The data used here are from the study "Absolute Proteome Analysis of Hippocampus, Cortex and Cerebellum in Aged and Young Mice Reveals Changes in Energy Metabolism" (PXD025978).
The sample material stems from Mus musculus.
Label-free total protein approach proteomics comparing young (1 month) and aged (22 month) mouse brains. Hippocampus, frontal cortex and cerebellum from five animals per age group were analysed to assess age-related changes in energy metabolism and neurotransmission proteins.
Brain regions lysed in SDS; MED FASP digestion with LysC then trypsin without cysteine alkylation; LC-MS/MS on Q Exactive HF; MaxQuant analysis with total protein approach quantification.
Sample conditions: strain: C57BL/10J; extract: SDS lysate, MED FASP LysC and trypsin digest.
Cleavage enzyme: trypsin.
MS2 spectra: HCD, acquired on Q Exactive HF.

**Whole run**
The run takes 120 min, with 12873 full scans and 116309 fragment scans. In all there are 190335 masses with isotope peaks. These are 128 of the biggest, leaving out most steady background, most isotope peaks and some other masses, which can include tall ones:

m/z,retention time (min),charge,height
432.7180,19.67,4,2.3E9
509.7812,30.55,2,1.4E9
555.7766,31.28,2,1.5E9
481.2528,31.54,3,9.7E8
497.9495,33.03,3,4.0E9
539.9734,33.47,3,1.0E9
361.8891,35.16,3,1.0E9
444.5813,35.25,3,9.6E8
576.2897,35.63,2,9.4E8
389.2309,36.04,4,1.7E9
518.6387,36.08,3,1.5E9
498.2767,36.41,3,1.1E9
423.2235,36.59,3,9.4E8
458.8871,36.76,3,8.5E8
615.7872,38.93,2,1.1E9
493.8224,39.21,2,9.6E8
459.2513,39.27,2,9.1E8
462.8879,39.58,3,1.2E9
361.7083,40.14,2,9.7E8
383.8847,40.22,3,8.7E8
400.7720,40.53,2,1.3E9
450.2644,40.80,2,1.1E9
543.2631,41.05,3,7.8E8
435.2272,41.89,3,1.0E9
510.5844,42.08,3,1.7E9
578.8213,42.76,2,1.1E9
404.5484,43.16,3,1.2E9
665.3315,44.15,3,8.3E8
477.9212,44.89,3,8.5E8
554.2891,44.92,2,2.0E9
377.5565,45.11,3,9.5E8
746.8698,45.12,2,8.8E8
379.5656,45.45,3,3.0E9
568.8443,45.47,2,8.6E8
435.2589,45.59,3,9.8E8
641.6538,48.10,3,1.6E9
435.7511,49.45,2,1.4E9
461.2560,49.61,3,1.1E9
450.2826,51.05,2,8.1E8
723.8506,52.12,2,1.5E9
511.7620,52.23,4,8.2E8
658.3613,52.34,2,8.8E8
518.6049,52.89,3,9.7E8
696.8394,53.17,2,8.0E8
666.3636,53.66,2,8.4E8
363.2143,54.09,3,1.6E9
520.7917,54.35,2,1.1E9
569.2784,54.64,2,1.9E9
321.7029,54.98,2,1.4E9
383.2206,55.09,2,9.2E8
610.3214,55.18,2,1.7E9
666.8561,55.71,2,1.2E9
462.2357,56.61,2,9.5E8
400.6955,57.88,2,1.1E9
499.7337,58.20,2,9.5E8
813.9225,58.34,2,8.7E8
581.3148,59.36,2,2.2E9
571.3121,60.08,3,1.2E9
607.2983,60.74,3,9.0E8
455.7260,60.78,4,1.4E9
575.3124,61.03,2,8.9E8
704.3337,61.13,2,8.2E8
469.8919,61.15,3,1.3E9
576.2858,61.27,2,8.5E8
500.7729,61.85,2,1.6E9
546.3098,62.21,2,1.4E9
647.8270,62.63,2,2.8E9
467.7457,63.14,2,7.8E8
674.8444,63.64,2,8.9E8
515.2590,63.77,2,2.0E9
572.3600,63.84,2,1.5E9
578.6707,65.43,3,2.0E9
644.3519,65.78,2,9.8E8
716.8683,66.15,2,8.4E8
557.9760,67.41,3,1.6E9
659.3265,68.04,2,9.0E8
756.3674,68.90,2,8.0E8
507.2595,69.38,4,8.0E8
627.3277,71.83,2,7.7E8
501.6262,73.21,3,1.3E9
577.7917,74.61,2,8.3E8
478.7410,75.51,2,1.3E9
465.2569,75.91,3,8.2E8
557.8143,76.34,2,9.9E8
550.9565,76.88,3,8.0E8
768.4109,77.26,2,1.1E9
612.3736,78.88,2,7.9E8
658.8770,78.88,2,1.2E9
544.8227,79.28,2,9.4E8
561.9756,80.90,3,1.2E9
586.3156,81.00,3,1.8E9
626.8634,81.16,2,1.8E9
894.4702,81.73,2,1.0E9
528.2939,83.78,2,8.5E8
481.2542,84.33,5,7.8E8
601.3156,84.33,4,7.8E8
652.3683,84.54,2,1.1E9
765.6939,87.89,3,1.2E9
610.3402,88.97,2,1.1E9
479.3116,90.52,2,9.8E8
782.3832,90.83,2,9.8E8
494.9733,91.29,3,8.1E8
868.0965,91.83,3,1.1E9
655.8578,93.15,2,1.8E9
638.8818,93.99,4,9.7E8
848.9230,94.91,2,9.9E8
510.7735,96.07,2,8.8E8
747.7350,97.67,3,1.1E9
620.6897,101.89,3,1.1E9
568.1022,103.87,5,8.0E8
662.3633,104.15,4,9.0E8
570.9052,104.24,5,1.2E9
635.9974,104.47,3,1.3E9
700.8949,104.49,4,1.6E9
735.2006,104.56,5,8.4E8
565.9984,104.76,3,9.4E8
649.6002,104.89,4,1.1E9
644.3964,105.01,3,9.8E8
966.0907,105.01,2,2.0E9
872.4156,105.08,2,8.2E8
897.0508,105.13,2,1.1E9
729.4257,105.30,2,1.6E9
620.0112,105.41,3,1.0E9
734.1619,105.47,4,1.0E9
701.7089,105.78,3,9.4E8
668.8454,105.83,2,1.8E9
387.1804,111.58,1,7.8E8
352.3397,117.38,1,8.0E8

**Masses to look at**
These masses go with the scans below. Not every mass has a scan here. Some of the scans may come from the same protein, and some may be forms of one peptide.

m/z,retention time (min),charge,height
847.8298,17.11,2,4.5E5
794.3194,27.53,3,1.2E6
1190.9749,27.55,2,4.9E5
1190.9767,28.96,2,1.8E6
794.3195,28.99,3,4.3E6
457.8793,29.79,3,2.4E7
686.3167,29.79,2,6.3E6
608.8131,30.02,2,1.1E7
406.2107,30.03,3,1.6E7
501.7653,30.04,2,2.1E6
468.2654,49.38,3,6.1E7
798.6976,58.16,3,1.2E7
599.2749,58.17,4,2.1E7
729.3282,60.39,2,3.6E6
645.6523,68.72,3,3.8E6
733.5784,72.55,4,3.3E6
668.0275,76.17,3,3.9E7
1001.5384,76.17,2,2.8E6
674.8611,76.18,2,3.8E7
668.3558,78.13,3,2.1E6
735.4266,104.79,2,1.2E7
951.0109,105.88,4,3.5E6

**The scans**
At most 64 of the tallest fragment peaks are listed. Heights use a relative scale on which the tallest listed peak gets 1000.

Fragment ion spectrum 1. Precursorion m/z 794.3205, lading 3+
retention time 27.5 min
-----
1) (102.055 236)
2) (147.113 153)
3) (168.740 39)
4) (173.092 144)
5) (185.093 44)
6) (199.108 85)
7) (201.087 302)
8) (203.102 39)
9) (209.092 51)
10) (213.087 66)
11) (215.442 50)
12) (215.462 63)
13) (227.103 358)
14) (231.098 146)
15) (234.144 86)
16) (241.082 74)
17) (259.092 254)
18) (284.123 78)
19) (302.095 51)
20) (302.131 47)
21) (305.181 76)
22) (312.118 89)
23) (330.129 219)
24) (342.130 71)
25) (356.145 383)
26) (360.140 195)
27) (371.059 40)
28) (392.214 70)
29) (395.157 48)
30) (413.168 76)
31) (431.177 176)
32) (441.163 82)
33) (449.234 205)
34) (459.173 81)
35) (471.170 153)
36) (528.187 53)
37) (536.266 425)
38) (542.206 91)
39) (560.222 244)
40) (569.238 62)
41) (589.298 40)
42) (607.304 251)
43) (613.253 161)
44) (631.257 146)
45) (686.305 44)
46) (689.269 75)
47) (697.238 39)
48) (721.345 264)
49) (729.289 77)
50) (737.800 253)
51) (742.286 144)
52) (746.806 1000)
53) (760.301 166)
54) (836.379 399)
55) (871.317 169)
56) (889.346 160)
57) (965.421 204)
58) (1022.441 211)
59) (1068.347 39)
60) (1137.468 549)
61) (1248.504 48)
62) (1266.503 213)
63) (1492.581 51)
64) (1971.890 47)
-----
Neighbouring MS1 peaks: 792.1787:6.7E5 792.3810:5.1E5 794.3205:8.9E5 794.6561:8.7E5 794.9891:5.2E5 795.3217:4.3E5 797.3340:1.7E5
Peptide call: AETEEAEEPEEDGEDNASGSASK
Probability correct: 99%
Also possible: nothing close
Protein: Microtubule-associated protein 1B (Map1b, P14873)
Ion assignments:
  102.055 Imm-E
  147.113 y1
  173.092 a2
  199.108 int. EP-CO
  201.087 b2
  203.102 int. ET-CO
  209.092 int. EP-H2O
  213.087 int. ET-H2O
  227.103 int. EP
  231.098 int. ET
  234.144 y2
  241.082 int. EE-H2O
  259.092 int. EE
  284.123 b3-H2O
  302.131 b3
  305.181 y3
  312.118 int. EEA-H2O
  330.129 int. EEA
  342.130 int. ETE-H2O
  356.145 int. EEP
  360.140 int. ETE
  392.214 y4
  413.168 b4-H2O
  431.177 b4
  449.234 y5
  459.173 int. EEAE
  471.170 int. PEED
  536.266 y6
  542.206 b5-H2O
  560.222 b5
  569.238 y12++
  589.298 y7-H2O
  607.304 y7
  613.253 b6-H2O
  631.257 b6
  689.269 y14-H2O++
  721.345 y8
  737.800 y15-H2O++
  742.286 b7-H2O
  746.806 y15++
  760.301 b7
  836.379 y9
  871.317 b8-H2O
  889.346 b8
  965.421 y10
  1022.441 y11
  1137.468 y12
  1248.504 y13-H2O
  1266.503 y13
  1492.581 y15

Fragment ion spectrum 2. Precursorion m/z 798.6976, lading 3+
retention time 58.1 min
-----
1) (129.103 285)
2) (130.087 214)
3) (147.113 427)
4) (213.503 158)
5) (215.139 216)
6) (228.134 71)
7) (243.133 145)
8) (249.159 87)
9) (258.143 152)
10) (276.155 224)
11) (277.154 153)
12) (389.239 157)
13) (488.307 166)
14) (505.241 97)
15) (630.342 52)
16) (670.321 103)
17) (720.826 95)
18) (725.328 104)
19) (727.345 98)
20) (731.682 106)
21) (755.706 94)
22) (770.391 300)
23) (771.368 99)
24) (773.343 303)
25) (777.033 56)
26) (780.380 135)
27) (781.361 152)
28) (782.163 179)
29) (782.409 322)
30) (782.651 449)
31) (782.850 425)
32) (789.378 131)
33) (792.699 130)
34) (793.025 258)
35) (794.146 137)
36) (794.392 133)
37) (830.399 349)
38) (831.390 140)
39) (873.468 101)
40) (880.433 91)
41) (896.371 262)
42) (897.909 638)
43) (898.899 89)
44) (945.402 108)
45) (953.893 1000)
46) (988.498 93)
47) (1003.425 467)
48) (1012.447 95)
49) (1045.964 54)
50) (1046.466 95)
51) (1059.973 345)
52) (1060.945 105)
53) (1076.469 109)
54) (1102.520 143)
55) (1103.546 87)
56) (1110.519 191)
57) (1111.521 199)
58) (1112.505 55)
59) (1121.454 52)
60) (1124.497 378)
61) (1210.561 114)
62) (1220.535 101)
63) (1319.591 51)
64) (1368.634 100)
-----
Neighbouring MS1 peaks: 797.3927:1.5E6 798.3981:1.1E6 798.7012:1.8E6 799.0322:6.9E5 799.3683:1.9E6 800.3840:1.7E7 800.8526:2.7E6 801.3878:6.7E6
Peptide call: RESVVSGDDRAEEDMDDVLEK
Probability correct: 90%
Also possible: nothing close
Protein: Microtubule-associated protein 1B (Map1b, P14873)
Ion assignments:
  129.103 y1-H2O
  130.087 y1-NH3
  147.113 y1
  215.139 int. LE-CO
  243.133 int. LE
  258.143 y2-H2O
  276.155 y2
  277.154 b5-H2O++
  389.239 y3
  488.307 y4
  725.328 y12++
  773.343 b14++
  782.850 y13++
  792.699 p-H2O+++
  793.025 p-NH3+++
  830.399 b8
  831.390 y7-H2O
  896.371 b16++
  953.893 b17++
  1003.425 b18++
  1045.964 y19-H2O++
  1046.466 y19-NH3++
  1059.973 b19++
  1124.497 b20++

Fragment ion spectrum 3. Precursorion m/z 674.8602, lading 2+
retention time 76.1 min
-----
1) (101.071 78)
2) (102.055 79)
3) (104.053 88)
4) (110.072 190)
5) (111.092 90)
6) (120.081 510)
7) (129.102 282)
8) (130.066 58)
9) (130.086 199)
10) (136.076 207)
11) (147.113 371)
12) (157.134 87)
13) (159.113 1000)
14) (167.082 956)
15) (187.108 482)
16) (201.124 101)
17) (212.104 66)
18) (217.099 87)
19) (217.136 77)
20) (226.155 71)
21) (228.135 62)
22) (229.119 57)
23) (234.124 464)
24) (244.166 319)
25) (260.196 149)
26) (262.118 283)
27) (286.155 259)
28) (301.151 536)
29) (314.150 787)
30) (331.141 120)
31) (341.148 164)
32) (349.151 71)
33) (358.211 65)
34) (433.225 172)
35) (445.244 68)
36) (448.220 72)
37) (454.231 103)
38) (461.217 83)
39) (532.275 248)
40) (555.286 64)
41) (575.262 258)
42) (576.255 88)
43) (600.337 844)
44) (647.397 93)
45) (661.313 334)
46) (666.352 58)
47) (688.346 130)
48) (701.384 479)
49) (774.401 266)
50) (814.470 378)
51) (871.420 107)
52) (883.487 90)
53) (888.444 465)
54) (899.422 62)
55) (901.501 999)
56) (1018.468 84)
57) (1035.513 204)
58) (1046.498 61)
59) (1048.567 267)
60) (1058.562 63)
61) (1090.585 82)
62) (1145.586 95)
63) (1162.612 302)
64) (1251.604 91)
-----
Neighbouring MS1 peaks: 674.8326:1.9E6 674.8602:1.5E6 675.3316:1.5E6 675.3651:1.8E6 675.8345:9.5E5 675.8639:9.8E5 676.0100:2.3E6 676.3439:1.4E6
Peptide call: SVNFSLTPNEIK
Probability correct: 99%
Also possible: nothing close
Protein: Microtubule-associated protein 1B (Map1b, P14873)
Ion assignments:
  102.055 Imm-E
  120.081 Imm-F
  129.102 y1-H2O
  130.086 y1-NH3
  147.113 y1
  159.113 a2
  187.108 b2
  201.124 int. SL
  212.104 int. PN
  234.124 int. NF-CO
  260.196 y2
  262.118 int. NF
  301.151 b3
  331.141 int. NFS-H2O
  341.148 int. PNE
  349.151 int. NFS
  448.220 b4
  454.231 int. PNEI
  600.337 y5
  666.352 p-NH3++
  701.384 y6
  814.470 y7
  883.487 y8-H2O
  901.501 y8
  1048.567 y9
  1145.586 y10-NH3
  1162.612 y10

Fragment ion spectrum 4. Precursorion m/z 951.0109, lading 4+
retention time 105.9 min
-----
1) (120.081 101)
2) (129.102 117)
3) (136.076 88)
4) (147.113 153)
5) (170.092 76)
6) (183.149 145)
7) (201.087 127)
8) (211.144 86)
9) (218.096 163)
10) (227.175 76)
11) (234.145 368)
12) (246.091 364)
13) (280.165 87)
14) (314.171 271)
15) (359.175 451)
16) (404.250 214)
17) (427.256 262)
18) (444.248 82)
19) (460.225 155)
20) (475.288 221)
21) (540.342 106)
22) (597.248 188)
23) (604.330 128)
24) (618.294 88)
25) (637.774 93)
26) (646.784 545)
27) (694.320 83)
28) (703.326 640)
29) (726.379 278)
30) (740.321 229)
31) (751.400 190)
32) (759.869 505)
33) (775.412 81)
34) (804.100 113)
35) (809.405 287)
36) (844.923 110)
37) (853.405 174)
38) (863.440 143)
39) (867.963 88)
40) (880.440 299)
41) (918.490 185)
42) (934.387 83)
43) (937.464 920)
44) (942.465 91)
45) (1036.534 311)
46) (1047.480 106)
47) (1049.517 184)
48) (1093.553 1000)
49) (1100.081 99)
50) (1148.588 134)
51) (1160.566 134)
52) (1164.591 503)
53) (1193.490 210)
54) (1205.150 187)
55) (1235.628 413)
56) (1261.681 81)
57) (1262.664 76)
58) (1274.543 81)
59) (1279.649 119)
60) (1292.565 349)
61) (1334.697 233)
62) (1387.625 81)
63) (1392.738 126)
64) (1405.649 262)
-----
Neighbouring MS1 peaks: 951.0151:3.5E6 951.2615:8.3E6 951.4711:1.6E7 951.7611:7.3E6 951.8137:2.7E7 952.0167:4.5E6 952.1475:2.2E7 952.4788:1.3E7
Peptide call: AELILPNGQEVDIPISYLTSVSSLIVWHPANPAEK
Probability correct: 90%
Also possible: nothing close
Protein: Microtubule-associated protein 1B (Map1b, P14873)
Ion assignments:
  129.102 y1-H2O
  136.076 Imm-Y
  147.113 y1
  201.087 b2
  314.171 b3
  427.256 b4
  444.248 y4
  540.342 b5
  726.379 y7
  863.440 y8
  867.963 y16++
  918.490 y17++
  1049.517 y9
  1100.081 y20++
  1148.588 y10
  1205.150 y22++
  1261.681 y11
  1279.649 b12
  1392.738 b13

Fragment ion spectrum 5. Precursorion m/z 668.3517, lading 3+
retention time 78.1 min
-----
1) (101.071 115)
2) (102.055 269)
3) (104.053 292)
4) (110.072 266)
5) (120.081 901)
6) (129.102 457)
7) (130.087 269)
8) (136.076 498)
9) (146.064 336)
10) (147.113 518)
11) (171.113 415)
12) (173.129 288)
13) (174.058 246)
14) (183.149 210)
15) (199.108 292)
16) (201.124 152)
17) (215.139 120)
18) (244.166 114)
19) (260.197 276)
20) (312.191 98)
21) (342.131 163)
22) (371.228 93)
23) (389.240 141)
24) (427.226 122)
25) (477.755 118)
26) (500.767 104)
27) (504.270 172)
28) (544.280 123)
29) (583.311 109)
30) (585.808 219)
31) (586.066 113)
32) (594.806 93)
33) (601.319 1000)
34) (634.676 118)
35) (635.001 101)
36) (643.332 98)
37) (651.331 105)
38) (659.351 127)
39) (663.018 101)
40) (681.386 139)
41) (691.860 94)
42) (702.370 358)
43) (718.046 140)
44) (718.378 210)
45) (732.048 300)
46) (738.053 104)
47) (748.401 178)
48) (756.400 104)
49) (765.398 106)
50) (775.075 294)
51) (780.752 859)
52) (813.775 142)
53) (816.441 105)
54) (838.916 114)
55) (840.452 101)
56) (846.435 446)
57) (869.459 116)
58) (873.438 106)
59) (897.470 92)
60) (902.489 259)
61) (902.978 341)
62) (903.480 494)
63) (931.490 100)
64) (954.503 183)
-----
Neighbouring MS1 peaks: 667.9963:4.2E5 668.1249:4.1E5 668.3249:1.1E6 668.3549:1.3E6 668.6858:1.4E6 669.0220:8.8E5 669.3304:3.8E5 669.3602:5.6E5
Peptide call: TPLGERSVNFSLTPN[Deamidated]EIK
Probability correct: 99%
Also possible: nothing close
Protein: Microtubule-associated protein 1B (Map1b, P14873)
Ion assignments:
  102.055 Imm-E
  120.081 Imm-F
  129.102 y1-H2O
  130.087 y1-NH3
  147.113 y1
  171.113 a2
  173.129 int. SL-CO
  199.108 b2
  201.124 int. SL
  215.139 int. LT
  260.197 y2
  312.191 b3
  342.131 int. PN[Deamidated]E
  371.228 y3-H2O
  389.240 y3
  477.755 b9++
  504.270 y4
  583.311 y5-H2O
  594.806 b11++
  601.319 y5
  634.676 y17+++
  702.370 y6
  840.452 b8
  846.435 y15++
  902.489 y8
  902.978 y16++
  903.480 y16++ M+1
  954.503 b9

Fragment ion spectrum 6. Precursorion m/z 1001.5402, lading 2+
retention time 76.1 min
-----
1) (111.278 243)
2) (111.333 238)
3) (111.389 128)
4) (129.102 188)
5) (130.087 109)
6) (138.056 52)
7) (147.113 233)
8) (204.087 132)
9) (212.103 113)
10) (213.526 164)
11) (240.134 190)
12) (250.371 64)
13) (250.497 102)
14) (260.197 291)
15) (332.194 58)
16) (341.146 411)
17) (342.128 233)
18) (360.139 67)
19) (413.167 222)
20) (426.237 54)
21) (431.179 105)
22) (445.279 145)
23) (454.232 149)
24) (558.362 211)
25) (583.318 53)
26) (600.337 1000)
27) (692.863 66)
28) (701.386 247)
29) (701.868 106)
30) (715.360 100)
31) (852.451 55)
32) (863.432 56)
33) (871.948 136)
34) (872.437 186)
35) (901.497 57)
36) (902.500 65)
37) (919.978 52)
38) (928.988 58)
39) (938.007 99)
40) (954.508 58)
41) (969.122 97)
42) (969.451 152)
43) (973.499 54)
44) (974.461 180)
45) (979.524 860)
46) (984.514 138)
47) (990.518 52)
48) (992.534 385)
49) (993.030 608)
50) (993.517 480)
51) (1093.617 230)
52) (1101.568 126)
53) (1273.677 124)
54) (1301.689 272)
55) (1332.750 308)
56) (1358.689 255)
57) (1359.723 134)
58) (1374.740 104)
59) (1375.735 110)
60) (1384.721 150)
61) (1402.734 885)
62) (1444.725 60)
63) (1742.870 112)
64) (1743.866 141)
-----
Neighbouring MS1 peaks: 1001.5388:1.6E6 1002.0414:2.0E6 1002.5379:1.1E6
Against scan 5, the neutral mass is about 0.97 Da lighter. The peaks in common include that scan's b9, y1 and y2. Shifted by that mass, divided by the ion's charge: that scan's y5 to 600.337, y16++ to 902.500.
Peptide call: TPLGERSVNFSLTPNEIK
Probability correct: 90%
Also possible: nothing close
Protein: Microtubule-associated protein 1B (Map1b, P14873)
Ion assignments:
  129.102 y1-H2O
  130.087 y1-NH3
  147.113 y1
  212.103 int. PN
  260.197 y2
  341.146 int. PNE
  426.237 int. LTPN
  454.232 int. PNEI
  583.318 y5-NH3
  600.337 y5
  692.863 b13-H2O++
  701.386 y6
  701.868 b13++
  863.432 b16-NH3++
  871.948 b16++
  901.497 y8
  902.500 y16++
  919.978 b17-NH3++
  954.508 b9
  992.534 p-H2O++
  993.030 p-NH3++
  1101.568 b10
  1301.689 b12
  1374.740 a13
  1375.735 a13 M+1
  1384.721 b13-H2O
  1402.734 b13
  1742.870 b16
  1743.866 b16 M+1

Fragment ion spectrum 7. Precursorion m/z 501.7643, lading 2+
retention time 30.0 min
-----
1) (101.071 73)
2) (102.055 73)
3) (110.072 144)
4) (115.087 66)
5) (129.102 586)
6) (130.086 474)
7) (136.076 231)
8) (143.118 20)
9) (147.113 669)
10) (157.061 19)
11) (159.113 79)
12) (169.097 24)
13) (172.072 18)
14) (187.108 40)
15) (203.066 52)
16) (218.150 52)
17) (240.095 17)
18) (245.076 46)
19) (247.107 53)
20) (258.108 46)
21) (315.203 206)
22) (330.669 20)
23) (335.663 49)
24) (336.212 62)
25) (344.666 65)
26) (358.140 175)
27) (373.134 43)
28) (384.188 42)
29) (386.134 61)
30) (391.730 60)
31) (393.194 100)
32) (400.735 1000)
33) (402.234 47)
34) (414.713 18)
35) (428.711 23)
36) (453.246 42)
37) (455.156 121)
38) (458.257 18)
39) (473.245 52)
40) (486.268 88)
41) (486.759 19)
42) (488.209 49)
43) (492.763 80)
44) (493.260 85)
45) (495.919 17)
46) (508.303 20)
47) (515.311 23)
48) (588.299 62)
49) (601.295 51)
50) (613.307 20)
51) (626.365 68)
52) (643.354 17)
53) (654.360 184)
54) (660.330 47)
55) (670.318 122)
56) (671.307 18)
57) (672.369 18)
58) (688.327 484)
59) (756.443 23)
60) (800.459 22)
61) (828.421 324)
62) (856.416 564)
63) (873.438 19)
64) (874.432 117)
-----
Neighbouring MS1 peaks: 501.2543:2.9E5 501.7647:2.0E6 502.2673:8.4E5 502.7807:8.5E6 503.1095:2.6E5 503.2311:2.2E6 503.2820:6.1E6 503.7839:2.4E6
Peptide call: SDERLSPAK
Probability correct: 99%
Also possible: nothing close
Protein: Microtubule-associated protein 1B (Map1b, P14873)
Ion assignments:
  102.055 Imm-E
  129.102 y1-H2O
  130.086 y1-NH3
  147.113 y1
  169.097 int. PA
  203.066 b2
  218.150 y2
  245.076 int. DE
  315.203 y3
  335.663 b6-H2O++
  336.212 y6++
  344.666 b6++
  384.188 b7-H2O++
  391.730 y7-H2O++
  393.194 b7++
  400.735 y7++
  402.234 y4
  428.711 b8++
  486.268 int. ERLS
  488.209 b4
  492.763 p-H2O++
  601.295 b5
  660.330 a6
  670.318 b6-H2O
  671.307 b6-NH3
  688.327 b6
  800.459 y7
  828.421 a8
  856.416 b8

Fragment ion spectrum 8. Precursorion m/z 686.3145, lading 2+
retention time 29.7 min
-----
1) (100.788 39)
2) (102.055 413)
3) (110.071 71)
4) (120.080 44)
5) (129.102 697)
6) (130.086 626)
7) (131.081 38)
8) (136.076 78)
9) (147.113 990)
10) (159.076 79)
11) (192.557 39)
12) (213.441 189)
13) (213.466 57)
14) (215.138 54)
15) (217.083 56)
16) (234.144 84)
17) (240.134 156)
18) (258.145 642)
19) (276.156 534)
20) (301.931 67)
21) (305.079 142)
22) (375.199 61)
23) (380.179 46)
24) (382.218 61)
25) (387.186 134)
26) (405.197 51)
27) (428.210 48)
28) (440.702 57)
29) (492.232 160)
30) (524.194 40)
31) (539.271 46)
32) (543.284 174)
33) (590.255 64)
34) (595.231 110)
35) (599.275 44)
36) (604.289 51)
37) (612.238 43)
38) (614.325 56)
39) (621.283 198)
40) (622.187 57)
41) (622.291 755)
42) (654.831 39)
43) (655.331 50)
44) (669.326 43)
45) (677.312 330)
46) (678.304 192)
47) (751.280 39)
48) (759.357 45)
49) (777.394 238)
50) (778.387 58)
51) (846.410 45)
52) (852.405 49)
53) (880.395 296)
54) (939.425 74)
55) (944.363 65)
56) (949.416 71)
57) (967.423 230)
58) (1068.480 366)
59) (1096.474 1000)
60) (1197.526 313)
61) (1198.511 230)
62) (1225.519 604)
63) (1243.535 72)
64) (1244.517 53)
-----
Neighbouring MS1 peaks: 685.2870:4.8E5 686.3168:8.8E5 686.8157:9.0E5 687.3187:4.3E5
Peptide call: SALRDAYCSEEK
Probability correct: 99%
Also possible: nothing close
Protein: Microtubule-associated protein 1B (Map1b, P14873)
Ion assignments:
  102.055 Imm-E
  129.102 y1-H2O
  130.086 y1-NH3
  131.081 a2
  136.076 Imm-Y
  147.113 y1
  159.076 b2
  217.083 int. SE
  258.145 y2-H2O
  276.156 y2
  387.186 y3-H2O
  405.197 y3
  440.702 b8++
  492.232 y4
  543.284 b5
  595.231 y5
  614.325 b6
  677.312 p-H2O++
  777.394 b7
  852.405 a8
  880.395 b8
  944.363 y8
  949.416 b9-H2O
  967.423 b9
  1068.480 a10
  1096.474 b10
  1197.526 a11
  1225.519 b11

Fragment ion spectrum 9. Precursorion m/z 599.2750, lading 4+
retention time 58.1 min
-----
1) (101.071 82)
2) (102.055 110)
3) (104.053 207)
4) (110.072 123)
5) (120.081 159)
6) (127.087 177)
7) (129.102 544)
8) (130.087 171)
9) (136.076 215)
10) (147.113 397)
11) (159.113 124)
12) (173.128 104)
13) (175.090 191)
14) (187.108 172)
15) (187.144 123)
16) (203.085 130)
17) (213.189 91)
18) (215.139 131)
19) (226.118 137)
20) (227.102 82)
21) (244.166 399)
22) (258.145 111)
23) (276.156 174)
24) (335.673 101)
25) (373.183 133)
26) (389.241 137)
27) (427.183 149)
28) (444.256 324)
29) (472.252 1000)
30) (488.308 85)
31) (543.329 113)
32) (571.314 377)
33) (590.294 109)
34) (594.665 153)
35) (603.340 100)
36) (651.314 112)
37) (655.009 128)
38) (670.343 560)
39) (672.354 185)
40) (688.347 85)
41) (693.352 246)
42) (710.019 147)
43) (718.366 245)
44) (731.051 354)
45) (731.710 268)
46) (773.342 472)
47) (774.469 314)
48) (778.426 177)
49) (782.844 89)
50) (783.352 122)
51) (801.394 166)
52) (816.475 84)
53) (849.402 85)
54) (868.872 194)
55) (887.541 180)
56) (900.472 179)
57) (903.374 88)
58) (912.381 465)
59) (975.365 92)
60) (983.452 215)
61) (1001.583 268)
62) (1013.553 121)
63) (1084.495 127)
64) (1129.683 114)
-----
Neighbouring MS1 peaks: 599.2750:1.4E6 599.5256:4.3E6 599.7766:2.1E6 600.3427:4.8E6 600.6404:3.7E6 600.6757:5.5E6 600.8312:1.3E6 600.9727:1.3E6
Same neutral mass as scan 2, in a different charge state and at about the same time. Shared peaks include scan 2's b14++, y1, y2, y3, y4 and y13++.
Peptide call: RESVVSGDDRAEEDMDDVLEK
Probability correct: 99%
Also possible: nothing close
Protein: Microtubule-associated protein 1B (Map1b, P14873)
Ion assignments:
  102.055 Imm-E
  104.053 Imm-M
  129.102 y1-H2O
  130.087 y1-NH3
  147.113 y1
  258.145 y2-H2O
  276.156 y2
  373.183 b3
  389.241 y3
  444.256 a4
  472.252 b4
  488.308 y4
  543.329 a5
  571.314 b5
  603.340 y5
  651.314 b12++
  718.366 y6
  773.342 b14++
  782.844 y13++
  783.352 y13++ M+1
  849.402 y7
  868.872 y15++
  903.374 y16-H2O++
  912.381 y16++
  1084.495 b10-NH3

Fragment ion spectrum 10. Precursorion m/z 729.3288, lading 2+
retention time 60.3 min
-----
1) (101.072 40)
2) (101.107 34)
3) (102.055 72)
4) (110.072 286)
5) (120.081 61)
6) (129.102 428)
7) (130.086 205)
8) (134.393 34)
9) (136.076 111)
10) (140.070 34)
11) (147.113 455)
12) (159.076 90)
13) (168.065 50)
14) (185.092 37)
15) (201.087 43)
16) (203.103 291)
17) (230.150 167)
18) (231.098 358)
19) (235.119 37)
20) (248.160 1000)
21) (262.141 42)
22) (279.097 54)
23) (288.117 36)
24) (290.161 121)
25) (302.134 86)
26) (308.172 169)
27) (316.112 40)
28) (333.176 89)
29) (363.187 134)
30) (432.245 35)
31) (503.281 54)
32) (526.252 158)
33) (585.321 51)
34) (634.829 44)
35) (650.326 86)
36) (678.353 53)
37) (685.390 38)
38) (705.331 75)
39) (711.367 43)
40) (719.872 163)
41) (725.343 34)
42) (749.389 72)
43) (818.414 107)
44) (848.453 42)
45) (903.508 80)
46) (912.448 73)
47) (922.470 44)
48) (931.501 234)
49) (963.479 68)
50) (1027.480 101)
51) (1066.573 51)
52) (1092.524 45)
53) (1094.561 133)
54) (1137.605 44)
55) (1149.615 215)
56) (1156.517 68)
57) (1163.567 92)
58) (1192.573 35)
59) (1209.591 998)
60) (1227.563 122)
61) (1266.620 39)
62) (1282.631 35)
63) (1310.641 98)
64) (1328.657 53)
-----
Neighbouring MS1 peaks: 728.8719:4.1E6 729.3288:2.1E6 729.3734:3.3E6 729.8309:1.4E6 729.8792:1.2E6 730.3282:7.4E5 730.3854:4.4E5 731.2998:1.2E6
Peptide call: TEAEDYVM[Oxidation]AVADK
Probability correct: 99%
Also possible: nothing close
Protein: Microtubule-associated protein 1B (Map1b, P14873)
Ion assignments:
  101.107 Imm-K
  102.055 Imm-E
  129.102 y1-H2O
  130.086 y1-NH3
  136.076 Imm-Y
  147.113 y1
  203.103 a2
  231.098 b2
  262.141 y2
  302.134 b3
  316.112 int. AED
  333.176 y3
  432.245 y4
  503.281 y5
  650.326 y6
  685.390 y7-CH4SO
  749.389 y7
  848.453 y8-CH4SO
  912.448 y8
  963.479 y9-CH4SO
  1027.480 y9
  1092.524 y10-CH4SO
  1156.517 y10
  1227.563 y11

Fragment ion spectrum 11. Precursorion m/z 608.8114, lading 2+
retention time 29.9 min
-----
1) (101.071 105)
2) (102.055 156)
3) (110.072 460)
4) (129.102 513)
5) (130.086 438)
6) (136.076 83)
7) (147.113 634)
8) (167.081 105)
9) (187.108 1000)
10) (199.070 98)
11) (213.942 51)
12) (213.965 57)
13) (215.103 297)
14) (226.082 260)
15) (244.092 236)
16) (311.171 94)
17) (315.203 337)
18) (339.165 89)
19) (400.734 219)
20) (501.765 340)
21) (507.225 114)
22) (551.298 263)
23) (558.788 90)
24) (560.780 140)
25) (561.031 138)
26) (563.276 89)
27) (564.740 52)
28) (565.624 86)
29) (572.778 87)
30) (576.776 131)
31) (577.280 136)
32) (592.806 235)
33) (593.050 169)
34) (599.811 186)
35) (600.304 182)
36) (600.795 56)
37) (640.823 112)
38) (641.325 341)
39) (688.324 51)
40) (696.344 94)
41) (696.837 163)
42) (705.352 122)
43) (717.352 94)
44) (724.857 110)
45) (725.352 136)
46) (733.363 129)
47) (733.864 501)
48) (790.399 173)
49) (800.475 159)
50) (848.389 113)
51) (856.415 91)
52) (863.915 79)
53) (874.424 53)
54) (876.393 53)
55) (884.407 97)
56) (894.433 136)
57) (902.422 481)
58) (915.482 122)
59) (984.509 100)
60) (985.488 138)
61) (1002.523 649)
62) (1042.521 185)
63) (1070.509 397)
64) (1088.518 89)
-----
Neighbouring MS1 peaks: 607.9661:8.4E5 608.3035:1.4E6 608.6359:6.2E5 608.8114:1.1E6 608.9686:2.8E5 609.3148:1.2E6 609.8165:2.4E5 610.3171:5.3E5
Compared with scan 7, the neutral mass is about 214.09 Da heavier. The two peak together, so the shorter may have broken off the longer in the ion source. Shared peaks include scan 7's y1, y3 and y7++. Moved by the same mass: scan 7's b6 to 902.422 (b8 here), b8 to 1070.509 (b10 here).
Peptide call: DVSDERLSPAK
Probability correct: 99%
Also possible: nothing close
Protein: Microtubule-associated protein 1B (Map1b, P14873)
Ion assignments:
  102.055 Imm-E
  129.102 y1-H2O
  130.086 y1-NH3
  147.113 y1
  187.108 a2
  215.103 b2
  315.203 y3
  400.734 y7++
  501.765 y9++
  551.298 y10++
  599.811 p-H2O++
  600.304 p-NH3++
  874.424 a8
  884.407 b8-H2O
  902.422 b8
  915.482 y8
  984.509 y9-H2O
  985.488 y9-NH3
  1002.523 y9
  1042.521 a10
  1070.509 b10

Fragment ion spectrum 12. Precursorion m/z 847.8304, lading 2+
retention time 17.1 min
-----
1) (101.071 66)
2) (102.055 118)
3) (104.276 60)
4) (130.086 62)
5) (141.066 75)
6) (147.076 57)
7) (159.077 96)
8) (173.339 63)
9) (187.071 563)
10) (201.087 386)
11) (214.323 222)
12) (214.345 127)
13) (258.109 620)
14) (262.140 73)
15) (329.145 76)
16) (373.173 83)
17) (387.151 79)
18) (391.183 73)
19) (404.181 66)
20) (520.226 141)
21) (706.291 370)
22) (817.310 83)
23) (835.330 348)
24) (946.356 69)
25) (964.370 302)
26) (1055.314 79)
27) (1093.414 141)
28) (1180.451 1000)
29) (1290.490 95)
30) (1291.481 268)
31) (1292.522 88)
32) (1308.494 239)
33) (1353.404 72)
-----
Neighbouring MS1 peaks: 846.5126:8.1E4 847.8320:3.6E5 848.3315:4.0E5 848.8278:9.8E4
Peptide call: GEAEQSEEEGEEEDK
Probability correct: 99%
Also possible: nothing close
Protein: Microtubule-associated protein 1B (Map1b, P14873)
Ion assignments:
  101.071 Imm-Q
  102.055 Imm-E
  130.086 y1-NH3
  159.077 a2
  187.071 b2
  201.087 int. EA
  258.109 b3
  262.140 y2
  329.145 int. AEQ
  373.173 y3-H2O
  387.151 b4
  391.183 y3
  520.226 y4
  706.291 y6
  835.330 y7
  946.356 y8-H2O
  964.370 y8
  1093.414 y9
  1180.451 y10
  1290.490 y11-H2O
  1291.481 y11-NH3
  1308.494 y11

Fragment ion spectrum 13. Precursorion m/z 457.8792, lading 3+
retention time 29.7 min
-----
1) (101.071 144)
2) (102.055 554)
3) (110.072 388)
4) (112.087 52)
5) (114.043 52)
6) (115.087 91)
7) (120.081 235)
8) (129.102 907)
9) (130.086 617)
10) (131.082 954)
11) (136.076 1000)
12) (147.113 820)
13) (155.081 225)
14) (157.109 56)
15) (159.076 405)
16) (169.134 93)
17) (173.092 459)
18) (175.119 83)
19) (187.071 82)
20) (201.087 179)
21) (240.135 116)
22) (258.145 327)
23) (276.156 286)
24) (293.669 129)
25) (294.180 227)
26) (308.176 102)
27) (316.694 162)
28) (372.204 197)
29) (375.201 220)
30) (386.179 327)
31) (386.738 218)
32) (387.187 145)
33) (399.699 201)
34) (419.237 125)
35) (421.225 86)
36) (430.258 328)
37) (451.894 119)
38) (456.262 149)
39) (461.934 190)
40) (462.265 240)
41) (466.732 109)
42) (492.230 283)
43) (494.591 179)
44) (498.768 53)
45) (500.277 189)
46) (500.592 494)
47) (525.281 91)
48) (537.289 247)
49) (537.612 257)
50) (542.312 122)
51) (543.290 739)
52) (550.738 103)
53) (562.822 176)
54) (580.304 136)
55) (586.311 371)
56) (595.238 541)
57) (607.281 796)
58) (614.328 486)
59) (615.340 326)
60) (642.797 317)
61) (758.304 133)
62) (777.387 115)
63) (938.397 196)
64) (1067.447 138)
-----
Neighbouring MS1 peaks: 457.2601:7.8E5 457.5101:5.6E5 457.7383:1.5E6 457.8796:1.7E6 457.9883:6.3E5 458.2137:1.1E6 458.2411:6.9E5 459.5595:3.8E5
Same neutral mass as scan 8, at another charge and at about the same time. Recurring here: scan 8's b2, b5, b6, b7, y1, y2, y4 and y5.
Peptide call: SALRDAYCSEEK
Probability correct: 99%
Also possible: nothing close
Protein: Microtubule-associated protein 1B (Map1b, P14873)
Ion assignments:
  102.055 Imm-E
  112.087 Imm-R-NH3
  129.102 y1-H2O
  130.086 y1-NH3
  131.082 a2
  136.076 Imm-Y
  147.113 y1
  159.076 b2
  187.071 int. DA
  258.145 y2-H2O
  276.156 y2
  387.187 y3-H2O
  492.230 y4
  525.281 b5-H2O
  543.290 b5
  550.738 y9++
  595.238 y5
  607.281 y10++
  614.328 b6
  642.797 y11++
  758.304 y6
  777.387 b7

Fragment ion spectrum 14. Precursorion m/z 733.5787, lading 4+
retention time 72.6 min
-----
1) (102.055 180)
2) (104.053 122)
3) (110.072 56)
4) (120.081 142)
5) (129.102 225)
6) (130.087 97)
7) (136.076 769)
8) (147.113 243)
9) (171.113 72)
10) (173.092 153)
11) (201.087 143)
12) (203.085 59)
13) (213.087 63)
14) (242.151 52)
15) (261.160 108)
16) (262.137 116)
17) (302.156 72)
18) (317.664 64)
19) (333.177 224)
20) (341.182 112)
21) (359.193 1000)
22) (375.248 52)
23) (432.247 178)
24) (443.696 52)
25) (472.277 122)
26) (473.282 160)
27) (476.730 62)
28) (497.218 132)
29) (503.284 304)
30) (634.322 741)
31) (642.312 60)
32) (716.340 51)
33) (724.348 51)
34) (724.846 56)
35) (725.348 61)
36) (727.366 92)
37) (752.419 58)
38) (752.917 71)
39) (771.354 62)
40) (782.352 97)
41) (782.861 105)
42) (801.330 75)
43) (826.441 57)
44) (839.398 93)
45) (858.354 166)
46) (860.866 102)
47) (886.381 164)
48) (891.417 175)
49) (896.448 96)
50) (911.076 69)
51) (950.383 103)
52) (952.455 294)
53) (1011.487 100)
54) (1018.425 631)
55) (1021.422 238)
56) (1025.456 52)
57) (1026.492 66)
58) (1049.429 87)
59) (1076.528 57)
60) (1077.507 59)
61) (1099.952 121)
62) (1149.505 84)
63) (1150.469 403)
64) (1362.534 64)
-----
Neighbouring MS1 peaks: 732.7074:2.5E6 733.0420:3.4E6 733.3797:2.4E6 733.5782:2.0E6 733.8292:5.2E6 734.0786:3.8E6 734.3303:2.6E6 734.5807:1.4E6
Relative to scan 10, the neutral mass is about 1473.64 Da heavier. The peaks in common include scan 10's y1, y2, y3, y4 and y5.
Peptide call: AEDAREEGYEPDKTEAEDYVMAVADK
Probability correct: 99%
Also possible: nothing close
Protein: Microtubule-associated protein 1B (Map1b, P14873)
Ion assignments:
  102.055 Imm-E
  104.053 Imm-M
  129.102 y1-H2O
  130.087 y1-NH3
  136.076 Imm-Y
  147.113 y1
  171.113 int. AV
  173.092 a2
  201.087 b2
  203.085 int. MA
  213.087 int. PD
  242.151 int. AVA
  262.137 y2
  317.664 y6++
  333.177 y3
  341.182 int. PDK
  359.193 int. KTE
  432.247 y4
  503.284 y5
  634.322 y6
  642.312 int. PDKTEA
  801.330 b7
  858.354 b8
  860.866 b15++
  891.417 y16++
  896.448 y8
  911.076 y24+++
  1011.487 y9
  1018.425 b18++
  1021.422 b9
  1099.952 b19++
  1149.505 b20++
  1150.469 b10
  1362.534 b12

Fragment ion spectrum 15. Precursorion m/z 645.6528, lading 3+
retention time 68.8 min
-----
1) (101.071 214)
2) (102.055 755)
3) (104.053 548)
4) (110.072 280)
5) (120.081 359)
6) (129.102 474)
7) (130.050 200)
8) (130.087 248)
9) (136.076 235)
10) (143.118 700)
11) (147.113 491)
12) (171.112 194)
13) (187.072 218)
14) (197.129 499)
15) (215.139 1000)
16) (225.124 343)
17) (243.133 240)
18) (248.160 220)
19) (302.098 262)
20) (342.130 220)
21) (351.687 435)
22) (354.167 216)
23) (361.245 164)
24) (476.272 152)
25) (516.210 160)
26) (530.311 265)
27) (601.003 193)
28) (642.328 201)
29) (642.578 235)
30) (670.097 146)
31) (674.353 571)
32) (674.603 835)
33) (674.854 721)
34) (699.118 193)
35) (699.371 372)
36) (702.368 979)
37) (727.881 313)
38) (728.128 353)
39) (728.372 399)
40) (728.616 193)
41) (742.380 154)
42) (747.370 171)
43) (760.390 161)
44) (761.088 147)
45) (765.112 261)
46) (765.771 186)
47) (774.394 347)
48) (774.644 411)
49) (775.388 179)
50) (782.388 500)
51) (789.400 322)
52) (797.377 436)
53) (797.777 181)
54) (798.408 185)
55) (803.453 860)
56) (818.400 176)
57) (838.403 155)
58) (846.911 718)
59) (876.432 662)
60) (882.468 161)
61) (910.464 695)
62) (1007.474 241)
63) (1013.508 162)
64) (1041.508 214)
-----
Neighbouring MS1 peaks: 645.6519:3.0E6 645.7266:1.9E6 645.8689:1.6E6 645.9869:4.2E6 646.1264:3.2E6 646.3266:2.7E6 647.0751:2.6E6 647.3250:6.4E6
Peptide call: ELEAERSLMSSPEDLTK
Probability correct: 99%
Also possible: nothing close
Protein: Microtubule-associated protein 1B (Map1b, P14873)
Ion assignments:
  102.055 a1
  104.053 Imm-M
  129.102 y1-H2O
  130.087 y1-NH3
  147.113 y1
  215.139 a2
  225.124 b2-H2O
  243.133 b2
  248.160 y2
  342.130 int. PED
  351.687 y6++
  354.167 b3-H2O
  361.245 y3
  476.272 y4
  702.368 y6
  782.388 y14++
  789.400 y7
  797.377 b7-H2O
  838.403 y15-NH3++
  846.911 y15++
  876.432 y8
  910.464 b8-H2O
  1007.474 y9
  1041.508 b9-H2O

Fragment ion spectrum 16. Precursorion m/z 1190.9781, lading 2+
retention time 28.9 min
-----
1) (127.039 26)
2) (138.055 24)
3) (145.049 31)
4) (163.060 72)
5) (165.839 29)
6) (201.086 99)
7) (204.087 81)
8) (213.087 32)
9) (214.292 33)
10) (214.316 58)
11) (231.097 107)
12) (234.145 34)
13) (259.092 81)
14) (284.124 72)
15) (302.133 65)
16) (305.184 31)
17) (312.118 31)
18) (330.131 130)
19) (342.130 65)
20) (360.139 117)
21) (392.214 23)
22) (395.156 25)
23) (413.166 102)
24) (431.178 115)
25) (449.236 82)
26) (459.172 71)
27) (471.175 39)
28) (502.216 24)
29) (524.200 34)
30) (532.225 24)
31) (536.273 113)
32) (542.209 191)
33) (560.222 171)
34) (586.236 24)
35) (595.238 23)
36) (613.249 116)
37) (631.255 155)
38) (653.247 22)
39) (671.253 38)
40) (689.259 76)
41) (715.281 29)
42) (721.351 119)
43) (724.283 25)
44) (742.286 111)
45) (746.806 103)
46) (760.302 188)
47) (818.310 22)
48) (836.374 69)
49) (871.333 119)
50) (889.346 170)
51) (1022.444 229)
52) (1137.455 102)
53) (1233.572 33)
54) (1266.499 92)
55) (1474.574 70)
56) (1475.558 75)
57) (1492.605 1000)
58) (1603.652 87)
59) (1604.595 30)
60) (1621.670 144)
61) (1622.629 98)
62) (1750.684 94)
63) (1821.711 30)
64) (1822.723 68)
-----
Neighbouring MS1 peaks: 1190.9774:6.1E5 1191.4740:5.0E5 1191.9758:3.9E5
Same neutral mass as scan 1, in a different charge state. The peaks in common include scan 1's y6, y8, y9, y11, y12, y13, y15 and y15++.
Peptide call: AETEEAEEPEEDGEDNASGSASK
Probability correct: 99%
Also possible: nothing close
Protein: Microtubule-associated protein 1B (Map1b, P14873)
Ion assignments:
  201.086 b2
  213.087 int. ET-H2O
  231.097 int. ET
  234.145 y2
  259.092 int. EE
  284.124 b3-H2O
  302.133 b3
  305.184 y3
  312.118 int. EEA-H2O
  330.131 int. EEA
  342.130 int. ETE-H2O
  360.139 int. ETE
  392.214 y4
  413.166 b4-H2O
  431.178 b4
  449.236 y5
  459.172 int. EEAE
  471.175 int. PEED
  532.225 a5
  536.273 y6
  542.209 b5-H2O
  560.222 b5
  613.249 b6-H2O
  631.255 b6
  721.351 y8
  742.286 b7-H2O
  746.806 y15++
  760.302 b7
  836.374 y9
  871.333 b8-H2O
  889.346 b8
  1022.444 y11
  1137.455 y12
  1266.499 y13
  1474.574 y15-H2O
  1475.558 y15-NH3
  1492.605 y15
  1603.652 y16-H2O
  1604.595 y16-NH3
  1621.670 y16
  1750.684 y17
  1821.711 y18

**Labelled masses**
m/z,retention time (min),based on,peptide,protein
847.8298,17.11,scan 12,GEAEQSEEEGEEEDK,Map1b
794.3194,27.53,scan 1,AETEEAEEPEEDGEDNASGSASK,Map1b
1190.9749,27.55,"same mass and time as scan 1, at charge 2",AETEEAEEPEEDGEDNASGSASK,Map1b
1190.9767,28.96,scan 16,AETEEAEEPEEDGEDNASGSASK,Map1b
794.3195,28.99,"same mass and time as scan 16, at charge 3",AETEEAEEPEEDGEDNASGSASK,Map1b
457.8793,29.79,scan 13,SALRDAYCSEEK,Map1b
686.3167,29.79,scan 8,SALRDAYCSEEK,Map1b
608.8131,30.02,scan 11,DVSDERLSPAK,Map1b
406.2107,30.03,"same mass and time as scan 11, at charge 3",DVSDERLSPAK,Map1b
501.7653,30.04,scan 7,SDERLSPAK,Map1b
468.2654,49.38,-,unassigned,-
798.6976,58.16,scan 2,RESVVSGDDRAEEDMDDVLEK,Map1b
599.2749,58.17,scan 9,RESVVSGDDRAEEDMDDVLEK,Map1b
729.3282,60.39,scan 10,TEAEDYVM[Oxidation]AVADK,Map1b
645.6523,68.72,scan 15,ELEAERSLMSSPEDLTK,Map1b
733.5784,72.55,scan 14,AEDAREEGYEPDKTEAEDYVMAVADK,Map1b
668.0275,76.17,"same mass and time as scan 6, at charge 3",TPLGERSVNFSLTPNEIK,Map1b
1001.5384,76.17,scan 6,TPLGERSVNFSLTPNEIK,Map1b
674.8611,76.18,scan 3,SVNFSLTPNEIK,Map1b
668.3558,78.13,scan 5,TPLGERSVNFSLTPN[Deamidated]EIK,Map1b
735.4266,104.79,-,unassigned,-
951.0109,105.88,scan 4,AELILPNGQEVDIPISYLTSVSSLIVWHPANPAEK,Map1b

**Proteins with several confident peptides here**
- Scans 1, 2, 3, 4, 5, 6, 7, 8, 9, 10, 11, 12, 13, 14, 15 and 16: 12 peptides of Microtubule-associated protein 1B (Map1b, P14873). These scans cover residues 449-483, 819-835, 943-965, 987-1048, 1217-1228, 1240-1250 and 1265-1282 of its 2464 residues.